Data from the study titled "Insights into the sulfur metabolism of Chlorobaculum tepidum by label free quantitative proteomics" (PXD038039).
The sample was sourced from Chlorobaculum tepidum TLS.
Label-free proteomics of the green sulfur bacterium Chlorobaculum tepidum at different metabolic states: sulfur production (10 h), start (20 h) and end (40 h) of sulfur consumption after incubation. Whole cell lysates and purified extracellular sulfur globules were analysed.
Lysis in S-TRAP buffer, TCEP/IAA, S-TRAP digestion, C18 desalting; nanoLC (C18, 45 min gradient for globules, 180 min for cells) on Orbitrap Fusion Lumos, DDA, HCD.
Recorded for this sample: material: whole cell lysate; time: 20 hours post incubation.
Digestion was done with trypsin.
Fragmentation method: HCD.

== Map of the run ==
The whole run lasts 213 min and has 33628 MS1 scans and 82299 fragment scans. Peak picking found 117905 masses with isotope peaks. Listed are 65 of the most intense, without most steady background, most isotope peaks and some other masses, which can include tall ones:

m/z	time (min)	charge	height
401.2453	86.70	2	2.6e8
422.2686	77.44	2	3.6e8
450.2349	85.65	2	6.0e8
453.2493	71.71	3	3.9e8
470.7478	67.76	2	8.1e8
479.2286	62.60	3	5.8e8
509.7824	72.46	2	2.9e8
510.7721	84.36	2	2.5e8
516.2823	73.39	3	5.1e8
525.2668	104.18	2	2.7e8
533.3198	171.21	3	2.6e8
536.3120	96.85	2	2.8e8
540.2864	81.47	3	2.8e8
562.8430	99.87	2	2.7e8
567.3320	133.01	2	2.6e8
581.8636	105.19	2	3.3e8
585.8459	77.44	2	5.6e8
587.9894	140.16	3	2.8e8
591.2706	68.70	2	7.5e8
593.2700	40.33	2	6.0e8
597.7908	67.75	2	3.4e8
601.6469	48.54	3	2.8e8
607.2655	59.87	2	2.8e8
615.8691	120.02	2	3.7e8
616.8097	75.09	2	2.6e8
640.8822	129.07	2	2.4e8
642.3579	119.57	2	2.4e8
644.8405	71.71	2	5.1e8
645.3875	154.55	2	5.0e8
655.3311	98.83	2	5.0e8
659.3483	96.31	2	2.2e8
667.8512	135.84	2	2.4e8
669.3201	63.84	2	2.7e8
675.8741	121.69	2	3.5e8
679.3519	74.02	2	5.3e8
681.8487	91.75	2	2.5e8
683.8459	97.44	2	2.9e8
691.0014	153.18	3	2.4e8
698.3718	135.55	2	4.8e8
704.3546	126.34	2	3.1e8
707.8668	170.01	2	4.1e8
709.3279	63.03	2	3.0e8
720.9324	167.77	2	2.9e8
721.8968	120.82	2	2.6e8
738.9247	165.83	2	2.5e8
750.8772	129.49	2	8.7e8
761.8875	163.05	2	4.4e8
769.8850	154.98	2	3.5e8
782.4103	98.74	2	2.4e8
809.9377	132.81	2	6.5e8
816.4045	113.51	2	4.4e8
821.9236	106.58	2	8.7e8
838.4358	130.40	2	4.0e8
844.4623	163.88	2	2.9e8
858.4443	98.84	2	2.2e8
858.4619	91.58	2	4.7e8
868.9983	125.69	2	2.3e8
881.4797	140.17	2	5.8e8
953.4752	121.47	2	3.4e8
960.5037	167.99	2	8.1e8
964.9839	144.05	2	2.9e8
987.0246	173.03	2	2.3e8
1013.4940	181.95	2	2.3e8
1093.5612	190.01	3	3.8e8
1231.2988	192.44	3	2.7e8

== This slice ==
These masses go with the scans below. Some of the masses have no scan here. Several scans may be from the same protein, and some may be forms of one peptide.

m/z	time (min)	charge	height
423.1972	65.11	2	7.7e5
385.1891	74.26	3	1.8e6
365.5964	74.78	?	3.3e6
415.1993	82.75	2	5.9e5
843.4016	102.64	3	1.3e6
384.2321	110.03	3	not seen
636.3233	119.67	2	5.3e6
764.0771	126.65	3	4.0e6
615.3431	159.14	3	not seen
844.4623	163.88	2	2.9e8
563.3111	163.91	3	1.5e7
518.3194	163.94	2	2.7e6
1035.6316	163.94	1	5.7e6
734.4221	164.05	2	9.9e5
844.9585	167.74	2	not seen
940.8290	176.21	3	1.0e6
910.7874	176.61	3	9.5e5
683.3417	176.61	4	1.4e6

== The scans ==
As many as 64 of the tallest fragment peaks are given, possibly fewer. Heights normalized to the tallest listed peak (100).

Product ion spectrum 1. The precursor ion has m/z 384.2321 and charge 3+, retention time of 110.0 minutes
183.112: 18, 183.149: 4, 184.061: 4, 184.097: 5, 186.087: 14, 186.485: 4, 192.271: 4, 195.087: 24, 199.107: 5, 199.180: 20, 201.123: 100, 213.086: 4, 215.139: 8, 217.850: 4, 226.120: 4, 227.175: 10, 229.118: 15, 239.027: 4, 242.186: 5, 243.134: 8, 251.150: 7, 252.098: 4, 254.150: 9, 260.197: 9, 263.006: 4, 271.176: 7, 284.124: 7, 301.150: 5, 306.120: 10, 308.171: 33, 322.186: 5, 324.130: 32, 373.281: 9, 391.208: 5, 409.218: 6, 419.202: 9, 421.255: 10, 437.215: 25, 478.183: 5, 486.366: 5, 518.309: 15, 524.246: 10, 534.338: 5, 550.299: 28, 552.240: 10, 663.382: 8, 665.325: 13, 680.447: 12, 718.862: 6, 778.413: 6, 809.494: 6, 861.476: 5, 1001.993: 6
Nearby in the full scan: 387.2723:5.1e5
Peaks accounted for: 201.123 a(2), 229.118 b(2), 242.186 y(2)-H2O, 260.197 y(2), 306.120 int(EGH-H2O), 308.171 int(GHI), 324.130 int(EGH), 373.281 y(3), 421.255 int(GHII), 437.215 int(LEGH), 486.366 y(4), 665.325 b(6), 680.447 y(6), 778.413 b(7), 809.494 y(7)
Possible peptides: {"IDLEGHIIIK": "99%"}
Source protein: Organic solvent tolerance-like N-terminal domain-containing protein (CT2096, Q8KAR0)

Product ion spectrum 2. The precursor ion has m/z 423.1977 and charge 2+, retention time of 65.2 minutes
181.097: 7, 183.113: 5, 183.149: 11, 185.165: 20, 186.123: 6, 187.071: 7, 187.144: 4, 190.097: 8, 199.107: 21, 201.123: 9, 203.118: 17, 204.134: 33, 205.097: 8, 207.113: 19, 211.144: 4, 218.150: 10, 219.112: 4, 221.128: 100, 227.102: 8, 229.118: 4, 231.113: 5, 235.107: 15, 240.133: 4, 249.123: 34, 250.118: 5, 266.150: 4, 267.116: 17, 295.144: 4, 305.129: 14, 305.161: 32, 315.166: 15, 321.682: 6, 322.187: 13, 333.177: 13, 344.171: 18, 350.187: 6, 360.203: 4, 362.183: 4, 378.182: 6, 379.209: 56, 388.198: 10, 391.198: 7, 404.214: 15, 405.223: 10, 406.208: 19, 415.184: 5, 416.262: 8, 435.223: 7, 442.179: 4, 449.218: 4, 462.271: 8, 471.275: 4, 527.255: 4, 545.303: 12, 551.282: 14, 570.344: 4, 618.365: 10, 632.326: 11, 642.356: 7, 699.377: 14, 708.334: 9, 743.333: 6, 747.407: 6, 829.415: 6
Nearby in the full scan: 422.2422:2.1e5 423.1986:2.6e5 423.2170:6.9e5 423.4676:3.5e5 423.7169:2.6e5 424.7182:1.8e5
Peaks accounted for: 186.123 y(2)-H2O, 204.134 y(2), 231.113 b(2)-CH4SO, 267.116 a(2), 315.166 y(3)-H2O, 333.177 y(3), 378.182 b(3)-CH4SO, 391.198 precursor-CH4SO^2, 404.214 y(4), 442.179 b(3), 449.218 b(4)-CH4SO, 551.282 y(5)
Possible peptides: {"M(ox)FFAEGK": "90%"}
Source protein: Organic solvent tolerance-like N-terminal domain-containing protein (CT2096, Q8KAR0)
Looks chimeric with: FGPEQIR/2 at m/z 423.73, with 205.097 b(2), 416.262 y(3), 545.303 y(4), 642.356 y(5), 699.377 y(6)

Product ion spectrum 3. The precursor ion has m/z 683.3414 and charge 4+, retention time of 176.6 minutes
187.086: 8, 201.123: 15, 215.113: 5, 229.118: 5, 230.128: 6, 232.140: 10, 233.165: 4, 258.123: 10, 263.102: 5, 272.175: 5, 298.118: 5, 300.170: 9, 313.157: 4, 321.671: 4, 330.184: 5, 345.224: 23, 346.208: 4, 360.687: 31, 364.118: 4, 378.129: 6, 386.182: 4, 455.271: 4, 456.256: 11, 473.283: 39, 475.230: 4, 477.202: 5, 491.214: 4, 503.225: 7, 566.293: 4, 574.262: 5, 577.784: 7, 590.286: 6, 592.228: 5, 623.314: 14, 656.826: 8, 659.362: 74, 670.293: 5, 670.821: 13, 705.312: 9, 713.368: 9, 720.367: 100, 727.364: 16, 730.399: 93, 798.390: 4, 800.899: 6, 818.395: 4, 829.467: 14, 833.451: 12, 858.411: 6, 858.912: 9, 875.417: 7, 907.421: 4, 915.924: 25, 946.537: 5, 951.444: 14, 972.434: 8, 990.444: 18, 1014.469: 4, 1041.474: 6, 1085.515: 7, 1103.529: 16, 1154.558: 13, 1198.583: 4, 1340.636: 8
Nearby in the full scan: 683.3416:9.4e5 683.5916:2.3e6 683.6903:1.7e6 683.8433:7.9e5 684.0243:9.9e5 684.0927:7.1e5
Peaks accounted for: 215.113 y(2)-NH3, 230.128 int(AW-CO), 232.140 y(2), 258.123 int(AW), 263.102 int(FD), 272.175 int(LW-CO), 300.170 int(LW), 321.671 y(5)-NH3^2, 330.184 y(5)^2, 345.224 y(3), 378.129 int(FDD), 386.182 int(AWQ), 455.271 y(4)-H2O, 456.256 y(4)-NH3, 473.283 y(4), 491.214 int(LFDD), 577.784 b(10)^2, 659.362 y(5), 670.293 b(6), 670.821 b(11)^2, 713.368 y(6)-NH3, 727.364 b(12)^2, 730.399 y(6), 798.390 b(7), 800.899 b(13)^2, 829.467 y(7), 858.411 b(14)^2, 858.912 b(14)^2 13C, 915.924 b(15)^2, 951.444 b(16)^2, 1041.474 b(9), 1154.558 b(10), 1340.636 b(11)
Possible peptides: {"AAFDQHKNELWLFDDAVAWQLGR": "99%"}
Source protein: Organic solvent tolerance-like N-terminal domain-containing protein (CT2096, Q8KAR0)

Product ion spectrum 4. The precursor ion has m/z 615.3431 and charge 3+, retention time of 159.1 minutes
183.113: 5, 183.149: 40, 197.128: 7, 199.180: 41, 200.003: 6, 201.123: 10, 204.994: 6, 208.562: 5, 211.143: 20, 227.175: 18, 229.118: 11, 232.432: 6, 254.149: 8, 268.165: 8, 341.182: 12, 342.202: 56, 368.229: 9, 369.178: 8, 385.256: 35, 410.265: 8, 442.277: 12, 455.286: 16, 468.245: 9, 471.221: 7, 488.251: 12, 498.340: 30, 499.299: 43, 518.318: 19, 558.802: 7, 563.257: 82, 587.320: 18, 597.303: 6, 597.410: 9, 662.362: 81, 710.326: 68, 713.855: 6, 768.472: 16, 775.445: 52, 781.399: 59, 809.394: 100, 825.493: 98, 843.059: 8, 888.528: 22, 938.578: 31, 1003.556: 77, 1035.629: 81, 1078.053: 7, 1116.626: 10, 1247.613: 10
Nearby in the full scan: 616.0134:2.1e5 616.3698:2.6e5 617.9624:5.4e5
Peaks accounted for: 183.149 int(PL-CO), 197.128 int(VP), 211.143 int(PL), 268.165 int(PLG), 368.229 y(3)-NH3, 385.256 y(3), 498.340 y(4), 518.318 y(10)^2, 563.257 b(5), 597.410 y(5), 710.326 b(6), 768.472 y(7), 781.399 a(7), 809.394 b(7), 825.493 y(8), 938.578 y(9), 1035.629 y(10), 1247.613 b(12)
Possible peptides: {"RGYADFVPLGGNVIPLR": "99%"}
Source protein: Adenylylsulfate reductase, beta subunit (aspB, Q8KE28)

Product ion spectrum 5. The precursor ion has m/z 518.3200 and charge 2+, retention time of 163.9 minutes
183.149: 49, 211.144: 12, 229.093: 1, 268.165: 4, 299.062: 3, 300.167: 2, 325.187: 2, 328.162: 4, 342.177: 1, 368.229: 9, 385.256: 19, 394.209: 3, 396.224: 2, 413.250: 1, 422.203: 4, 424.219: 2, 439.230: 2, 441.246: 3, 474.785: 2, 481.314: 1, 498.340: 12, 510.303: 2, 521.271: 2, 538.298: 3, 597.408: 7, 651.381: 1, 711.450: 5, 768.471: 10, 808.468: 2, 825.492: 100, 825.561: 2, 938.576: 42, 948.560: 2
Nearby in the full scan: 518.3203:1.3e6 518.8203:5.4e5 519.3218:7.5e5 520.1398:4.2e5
Relative to scan 4, this peptide measures about 808.38 Da lighter. Recurring here: that scan's y(3), y(4), y(5), y(7), y(8) and y(9). Moved by the same mass: that scan's b(12) to 439.230 (b(5) here).
Peaks accounted for: 183.149 a(2), 211.144 b(2), 229.093 int(GGN), 268.165 b(3), 325.187 b(4), 328.162 int(GGNV), 342.177 int(LGGN), 368.229 y(3)-NH3, 385.256 y(3), 413.250 y(8)^2, 422.203 b(5)-NH3, 439.230 b(5), 481.314 y(4)-NH3, 498.340 y(4), 510.303 a(6), 521.271 b(6)-NH3, 538.298 b(6), 597.408 y(5), 651.381 b(7), 711.450 y(6), 768.471 y(7), 808.468 y(8)-NH3, 825.492 y(8), 938.576 y(9)
Possible peptides: {"PLGGNVIPLR": "99%"}
Source protein: Adenylylsulfate reductase, beta subunit (aspB, Q8KE28)

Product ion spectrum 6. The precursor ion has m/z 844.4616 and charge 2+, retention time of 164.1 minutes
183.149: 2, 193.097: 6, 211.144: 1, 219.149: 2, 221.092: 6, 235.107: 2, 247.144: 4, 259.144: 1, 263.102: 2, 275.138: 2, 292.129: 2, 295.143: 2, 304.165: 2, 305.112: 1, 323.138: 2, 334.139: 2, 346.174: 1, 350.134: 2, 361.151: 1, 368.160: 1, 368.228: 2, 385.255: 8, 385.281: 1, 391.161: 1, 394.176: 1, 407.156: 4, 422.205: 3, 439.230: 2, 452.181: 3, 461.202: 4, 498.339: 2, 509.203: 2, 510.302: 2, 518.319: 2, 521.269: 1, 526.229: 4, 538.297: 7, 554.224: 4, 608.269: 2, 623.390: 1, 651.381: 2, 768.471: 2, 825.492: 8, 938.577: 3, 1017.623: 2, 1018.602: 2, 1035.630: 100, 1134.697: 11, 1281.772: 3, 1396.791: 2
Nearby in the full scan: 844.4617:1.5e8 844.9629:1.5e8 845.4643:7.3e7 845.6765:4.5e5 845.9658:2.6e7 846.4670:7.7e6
Compared with scan 4, this peptide measures about 156.10 Da lighter. Shared peaks include that scan's y(3), y(4), y(7), y(8), y(9), y(10) and y(10)^2. Shifted by that mass: that scan's b(5) to 407.156 (b(4) here), b(6) to 554.224 (b(5) here).
Peaks accounted for: 183.149 int(PL-CO), 193.097 a(2), 211.144 int(PL), 219.149 int(FV-CO), 221.092 b(2), 235.107 int(YA), 247.144 int(FV), 263.102 int(DF), 292.129 b(3), 334.139 int(ADF), 350.134 int(YAD), 368.228 y(3)-NH3, 385.255 y(3), 407.156 b(4), 439.230 int(PLGGN), 498.339 y(4), 518.319 y(10)^2, 526.229 a(5), 538.297 int(PLGGNV), 554.224 b(5), 768.471 y(7), 825.492 y(8), 938.577 y(9), 1018.602 y(10)-NH3, 1035.630 y(10), 1134.697 y(11), 1281.772 y(12), 1396.791 y(13)
Possible peptides: {"GYADFVPLGGNVIPLR": "99%"}
Source protein: Adenylylsulfate reductase, beta subunit (aspB, Q8KE28)

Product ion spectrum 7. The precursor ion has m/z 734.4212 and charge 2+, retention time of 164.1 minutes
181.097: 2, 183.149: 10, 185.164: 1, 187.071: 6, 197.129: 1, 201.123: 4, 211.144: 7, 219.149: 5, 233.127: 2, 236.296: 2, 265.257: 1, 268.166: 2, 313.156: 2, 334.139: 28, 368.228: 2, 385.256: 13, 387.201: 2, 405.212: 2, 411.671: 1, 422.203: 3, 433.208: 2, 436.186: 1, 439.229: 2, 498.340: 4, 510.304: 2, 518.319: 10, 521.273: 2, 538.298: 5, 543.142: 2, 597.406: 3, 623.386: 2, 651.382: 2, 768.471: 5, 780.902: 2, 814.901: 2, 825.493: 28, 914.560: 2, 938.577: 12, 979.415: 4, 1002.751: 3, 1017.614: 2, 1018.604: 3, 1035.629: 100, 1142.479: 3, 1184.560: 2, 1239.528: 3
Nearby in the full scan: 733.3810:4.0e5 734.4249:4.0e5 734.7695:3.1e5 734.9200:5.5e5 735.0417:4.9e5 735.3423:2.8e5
Compared with scan 6, this peptide measures about 220.08 Da lighter. The peaks in common include that scan's y(3), y(4), y(7), y(8), y(9), y(10) and y(10)^2. Moved by the same mass: that scan's b(4) to 187.071 (b(2) here), b(5) to 334.139 (b(3) here).
Peaks accounted for: 183.149 int(PL-CO), 187.071 b(2), 197.129 int(VP), 211.144 int(PL), 268.166 int(PLG), 334.139 b(3), 368.228 y(3)-NH3, 385.256 y(3), 405.212 a(4), 433.208 b(4), 439.229 int(PLGGN), 498.340 y(4), 518.319 y(10)^2, 538.298 int(PLGGNV), 597.406 y(5), 768.471 y(7), 825.493 y(8), 938.577 y(9), 1018.604 y(10)-NH3, 1035.629 y(10)
Possible peptides: {"ADFVPLGGNVIPLR": "99%"}
Source protein: Adenylylsulfate reductase, beta subunit (aspB, Q8KE28)

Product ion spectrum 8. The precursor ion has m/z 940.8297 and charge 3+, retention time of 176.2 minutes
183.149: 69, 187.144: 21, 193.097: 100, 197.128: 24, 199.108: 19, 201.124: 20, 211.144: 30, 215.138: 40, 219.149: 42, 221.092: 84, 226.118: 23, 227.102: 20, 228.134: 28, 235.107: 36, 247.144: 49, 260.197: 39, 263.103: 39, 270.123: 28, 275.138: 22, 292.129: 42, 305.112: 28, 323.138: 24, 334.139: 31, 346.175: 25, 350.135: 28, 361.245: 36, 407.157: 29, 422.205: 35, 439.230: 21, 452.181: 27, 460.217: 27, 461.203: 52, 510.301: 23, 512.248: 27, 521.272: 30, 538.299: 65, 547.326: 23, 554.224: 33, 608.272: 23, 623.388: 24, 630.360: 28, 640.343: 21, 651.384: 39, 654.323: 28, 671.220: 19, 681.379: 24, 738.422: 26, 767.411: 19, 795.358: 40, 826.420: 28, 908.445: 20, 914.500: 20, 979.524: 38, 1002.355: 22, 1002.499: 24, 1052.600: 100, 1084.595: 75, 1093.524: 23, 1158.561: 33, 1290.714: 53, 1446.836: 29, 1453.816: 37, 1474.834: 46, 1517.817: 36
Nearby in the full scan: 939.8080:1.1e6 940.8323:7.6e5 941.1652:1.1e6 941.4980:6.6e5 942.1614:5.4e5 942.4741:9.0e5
Compared with scan 6, the neutral mass is about 1132.56 Da heavier. The peaks in common include that scan's b(2), b(3), b(4) and b(5). Shifted by that mass, divided by the ion's charge: scan 6's y(3) to 1517.817 (y(13) here), y(10)^2 to 1084.595 (y(20)^2 here).
Peaks accounted for: 193.097 a(2), 221.092 b(2), 228.134 int(LGG), 260.197 y(2), 292.129 b(3), 334.139 int(ADF), 350.135 int(YAD), 361.245 y(3), 407.157 b(4), 439.230 int(PLGGN), 538.299 int(PLGGNV), 547.326 y(4), 554.224 b(5), 630.360 y(5)-CH4SO, 640.343 int(PLRGTD), 914.500 b(18)^2, 979.524 y(18)^2, 1052.600 y(20)-CH4SO^2, 1084.595 y(20)^2, 1453.816 y(13)-CH4SO, 1517.817 y(13)
Possible peptides: {"GYADFVPLGGNVIPLRGTDAIM(ox)WTIK": "90%"}
Source protein: Adenylylsulfate reductase, beta subunit (aspB, Q8KE28)

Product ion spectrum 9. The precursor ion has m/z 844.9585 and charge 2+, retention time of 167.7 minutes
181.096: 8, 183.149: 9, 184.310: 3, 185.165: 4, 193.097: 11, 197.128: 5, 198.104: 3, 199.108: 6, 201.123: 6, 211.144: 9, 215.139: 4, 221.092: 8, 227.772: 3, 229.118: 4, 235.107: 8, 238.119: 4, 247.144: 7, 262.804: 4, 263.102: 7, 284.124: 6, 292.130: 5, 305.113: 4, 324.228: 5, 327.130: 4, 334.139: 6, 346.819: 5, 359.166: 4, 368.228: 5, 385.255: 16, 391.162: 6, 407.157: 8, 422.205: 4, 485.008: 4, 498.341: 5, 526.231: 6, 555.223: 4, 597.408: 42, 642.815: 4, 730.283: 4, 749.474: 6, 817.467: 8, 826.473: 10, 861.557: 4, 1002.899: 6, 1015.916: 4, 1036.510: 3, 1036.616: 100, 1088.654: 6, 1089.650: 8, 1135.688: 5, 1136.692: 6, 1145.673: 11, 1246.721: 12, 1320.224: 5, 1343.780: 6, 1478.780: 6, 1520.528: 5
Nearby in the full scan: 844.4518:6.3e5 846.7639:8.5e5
Relative to scan 6, this peptide measures about 0.99 Da heavier. Shared peaks include that scan's b(2), b(3), b(4), y(3) and y(4). Shifted by that mass: that scan's y(8) to 826.473, y(10) to 1036.616, y(11) to 1135.688.
Peaks accounted for: 183.149 int(PL-CO), 193.097 a(2), 197.128 int(VP), 211.144 int(PL), 221.092 b(2), 235.107 int(YA), 247.144 int(FV), 263.102 int(DF), 292.130 b(3), 324.228 int(IPL), 334.139 int(ADF), 368.228 y(3)-NH3, 385.255 y(3), 407.157 b(4), 498.341 y(4), 597.408 y(5), 826.473 y(8), 1036.616 y(10), 1135.688 y(11), 1136.692 y(11) 13C
Possible peptides: {"GYADFVPLGGN(deam)VIPLR": "90%"}
Source protein: Adenylylsulfate reductase, beta subunit (aspB, Q8KE28)

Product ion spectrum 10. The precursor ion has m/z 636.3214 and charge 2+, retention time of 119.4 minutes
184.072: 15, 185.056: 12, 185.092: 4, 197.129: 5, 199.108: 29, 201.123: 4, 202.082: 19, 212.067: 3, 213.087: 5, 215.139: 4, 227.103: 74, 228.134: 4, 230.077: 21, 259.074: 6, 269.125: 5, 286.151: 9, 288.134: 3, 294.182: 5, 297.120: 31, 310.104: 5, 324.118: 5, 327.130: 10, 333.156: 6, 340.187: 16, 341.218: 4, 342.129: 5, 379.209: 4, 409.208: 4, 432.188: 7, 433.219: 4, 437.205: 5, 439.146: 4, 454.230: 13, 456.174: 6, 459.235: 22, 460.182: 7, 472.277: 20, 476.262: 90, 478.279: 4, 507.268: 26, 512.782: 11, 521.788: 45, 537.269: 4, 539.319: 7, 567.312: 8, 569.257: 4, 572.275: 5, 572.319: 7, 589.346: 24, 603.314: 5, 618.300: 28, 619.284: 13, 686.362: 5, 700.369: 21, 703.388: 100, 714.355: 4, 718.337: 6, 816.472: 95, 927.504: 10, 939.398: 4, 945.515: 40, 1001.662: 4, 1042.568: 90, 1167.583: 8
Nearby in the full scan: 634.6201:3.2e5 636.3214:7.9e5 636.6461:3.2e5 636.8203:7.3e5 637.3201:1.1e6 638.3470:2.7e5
Peaks accounted for: 185.092 int(DP-CO), 199.108 int(PE-CO), 202.082 a(2), 212.067 b(2)-H2O, 213.087 int(DP), 227.103 int(PE), 228.134 int(IN), 230.077 b(2), 310.104 b(3)-NH3, 324.118 int(DPE-H2O), 327.130 b(3), 340.187 int(PEI), 341.218 int(INL), 342.129 int(DPE), 379.209 y(3), 439.146 b(4)-NH3, 454.230 int(PEIN), 456.174 b(4), 459.235 y(4)-NH3, 476.262 y(4), 512.782 y(9)-H2O^2, 521.788 y(9)^2, 567.312 int(PEINL), 569.257 b(5), 572.319 y(5)-NH3, 589.346 y(5), 686.362 y(6)-NH3, 703.388 y(6), 816.472 y(7), 927.504 y(8)-H2O, 945.515 y(8), 1042.568 y(9)
Possible peptides: {"NDPEINLPGFR": "99%"}
Source protein: Organic solvent tolerance-like N-terminal domain-containing protein (CT2096, Q8KAR0)

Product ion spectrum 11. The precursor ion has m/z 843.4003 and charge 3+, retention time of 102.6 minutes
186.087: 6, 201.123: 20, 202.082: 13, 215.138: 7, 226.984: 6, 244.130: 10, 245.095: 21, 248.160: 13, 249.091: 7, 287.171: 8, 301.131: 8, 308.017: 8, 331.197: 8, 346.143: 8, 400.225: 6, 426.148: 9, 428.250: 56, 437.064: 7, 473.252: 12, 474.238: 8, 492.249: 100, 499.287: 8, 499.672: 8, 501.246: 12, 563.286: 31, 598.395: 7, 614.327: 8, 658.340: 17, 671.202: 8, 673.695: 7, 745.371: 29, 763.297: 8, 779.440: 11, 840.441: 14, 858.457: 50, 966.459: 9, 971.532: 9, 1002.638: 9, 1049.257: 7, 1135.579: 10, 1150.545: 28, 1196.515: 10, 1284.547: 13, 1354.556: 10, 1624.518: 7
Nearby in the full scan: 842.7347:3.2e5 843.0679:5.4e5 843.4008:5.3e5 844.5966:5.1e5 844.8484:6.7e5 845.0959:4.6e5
Peaks accounted for: 201.123 b(2), 473.252 a(4), 501.246 b(4), 614.327 b(5), 966.459 y(9), 1150.545 y(11)
Possible peptides: {"SLYHIYDDKNQPSGVNFTSGER at M+1": "60%", "something else": "40%"}
Source protein: Organic solvent tolerance-like N-terminal domain-containing protein (CT2096, Q8KAR0), if the peptide is right

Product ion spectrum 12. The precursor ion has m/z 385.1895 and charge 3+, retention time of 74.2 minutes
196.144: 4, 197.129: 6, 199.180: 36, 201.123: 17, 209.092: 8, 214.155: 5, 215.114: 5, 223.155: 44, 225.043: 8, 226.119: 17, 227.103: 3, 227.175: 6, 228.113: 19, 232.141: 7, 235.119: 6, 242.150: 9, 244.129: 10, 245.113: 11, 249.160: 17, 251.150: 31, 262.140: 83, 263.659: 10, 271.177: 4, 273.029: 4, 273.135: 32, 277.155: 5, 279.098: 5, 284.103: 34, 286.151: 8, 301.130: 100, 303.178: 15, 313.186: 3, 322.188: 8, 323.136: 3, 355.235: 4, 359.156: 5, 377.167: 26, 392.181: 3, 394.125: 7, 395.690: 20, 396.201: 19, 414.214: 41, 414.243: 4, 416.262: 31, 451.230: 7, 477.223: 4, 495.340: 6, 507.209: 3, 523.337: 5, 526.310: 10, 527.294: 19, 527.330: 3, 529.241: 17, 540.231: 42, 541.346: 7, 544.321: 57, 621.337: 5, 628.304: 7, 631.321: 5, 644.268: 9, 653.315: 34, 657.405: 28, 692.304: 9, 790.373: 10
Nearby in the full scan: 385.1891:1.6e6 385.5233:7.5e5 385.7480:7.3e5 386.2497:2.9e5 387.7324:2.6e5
Peaks accounted for: 201.123 b(2), 244.129 y(2)-H2O, 245.113 y(2)-NH3, 262.140 y(2), 359.156 y(3)-H2O, 377.167 y(3), 392.181 int(IYD), 394.125 int(YDD), 395.690 y(6)^2, 414.214 int(LYH), 477.223 y(7)^2, 507.209 int(IYDD), 527.294 int(LYHI), 529.241 int(HIYD), 540.231 y(4), 653.315 y(5), 790.373 y(6)
Possible peptides: {"SLYHIYDDK": "99%"}
Source protein: Organic solvent tolerance-like N-terminal domain-containing protein (CT2096, Q8KAR0)
Looks chimeric with: ILQLAGR/2 at m/z 385.75, with 227.175 b(2), 232.141 y(2), 303.178 y(3), 355.235 b(3), 416.262 y(4), 544.321 y(5), 657.405 y(6)

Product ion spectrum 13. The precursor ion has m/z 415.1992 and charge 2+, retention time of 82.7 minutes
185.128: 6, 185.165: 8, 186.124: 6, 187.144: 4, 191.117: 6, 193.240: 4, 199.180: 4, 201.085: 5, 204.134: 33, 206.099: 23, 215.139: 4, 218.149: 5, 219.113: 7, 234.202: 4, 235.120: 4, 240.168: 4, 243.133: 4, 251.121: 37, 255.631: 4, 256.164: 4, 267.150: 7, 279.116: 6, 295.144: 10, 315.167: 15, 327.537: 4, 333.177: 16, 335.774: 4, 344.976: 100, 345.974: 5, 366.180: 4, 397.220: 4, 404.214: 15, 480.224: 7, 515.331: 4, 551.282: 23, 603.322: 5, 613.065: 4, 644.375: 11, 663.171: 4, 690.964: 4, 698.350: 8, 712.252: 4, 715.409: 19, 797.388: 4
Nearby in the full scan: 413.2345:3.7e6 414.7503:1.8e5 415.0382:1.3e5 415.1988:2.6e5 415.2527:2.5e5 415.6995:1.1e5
Compared with scan 2, this peptide measures about 16.00 Da lighter. The peaks in common include that scan's y(2), y(3), y(4) and y(5).
Peaks accounted for: 186.124 y(2)-H2O, 204.134 y(2), 251.121 a(2), 279.116 b(2), 315.167 y(3)-H2O, 333.177 y(3), 366.180 int(FFA), 404.214 y(4), 551.282 y(5), 698.350 y(6)
Possible peptides: {"MFFAEGK": "99%"}
Source protein: Organic solvent tolerance-like N-terminal domain-containing protein (CT2096, Q8KAR0)

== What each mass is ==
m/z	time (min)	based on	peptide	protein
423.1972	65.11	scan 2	M(ox)FFAEGK	Organic solvent tolerance-like N-terminal domain-containing protein (Q8KAR0)
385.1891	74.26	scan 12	SLYHIYDDK	Organic solvent tolerance-like N-terminal domain-containing protein (Q8KAR0)
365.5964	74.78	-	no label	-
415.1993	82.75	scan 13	MFFAEGK	Organic solvent tolerance-like N-terminal domain-containing protein (Q8KAR0)
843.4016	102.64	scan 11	SLYHIYDDKNQPSGVNFTSGER at M+1 (uncertain)	Organic solvent tolerance-like N-terminal domain-containing protein (Q8KAR0), if the peptide is right
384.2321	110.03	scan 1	IDLEGHIIIK	Organic solvent tolerance-like N-terminal domain-containing protein (Q8KAR0)
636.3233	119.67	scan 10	NDPEINLPGFR	Organic solvent tolerance-like N-terminal domain-containing protein (Q8KAR0)
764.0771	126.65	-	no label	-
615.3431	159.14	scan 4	RGYADFVPLGGNVIPLR	aspB
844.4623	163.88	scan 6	GYADFVPLGGNVIPLR	aspB
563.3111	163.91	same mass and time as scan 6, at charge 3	GYADFVPLGGNVIPLR	aspB
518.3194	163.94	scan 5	PLGGNVIPLR	aspB
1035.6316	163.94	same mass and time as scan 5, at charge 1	PLGGNVIPLR	aspB
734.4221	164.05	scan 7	ADFVPLGGNVIPLR	aspB
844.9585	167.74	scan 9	GYADFVPLGGN(deam)VIPLR	aspB
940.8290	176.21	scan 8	GYADFVPLGGNVIPLRGTDAIM(ox)WTIK	aspB
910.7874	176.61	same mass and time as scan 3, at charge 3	AAFDQHKNELWLFDDAVAWQLGR	Organic solvent tolerance-like N-terminal domain-containing protein (Q8KAR0)
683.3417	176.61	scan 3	AAFDQHKNELWLFDDAVAWQLGR	Organic solvent tolerance-like N-terminal domain-containing protein (Q8KAR0)

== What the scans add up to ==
- Scans 1, 2, 3, 10, 12 and 13: 5 peptides of Organic solvent tolerance-like N-terminal domain-containing protein (CT2096, Q8KAR0). These scans cover residues 89-98, 140-162, 235-243, 259-265 and 286-296 of its 307 residues. Scan 11 may belong here too.
- Scans 4, 5, 6, 7, 8 and 9: 5 peptides of Adenylylsulfate reductase, beta subunit (aspB, Q8KE28). These scans cover residues 65-91 of its 140 residues.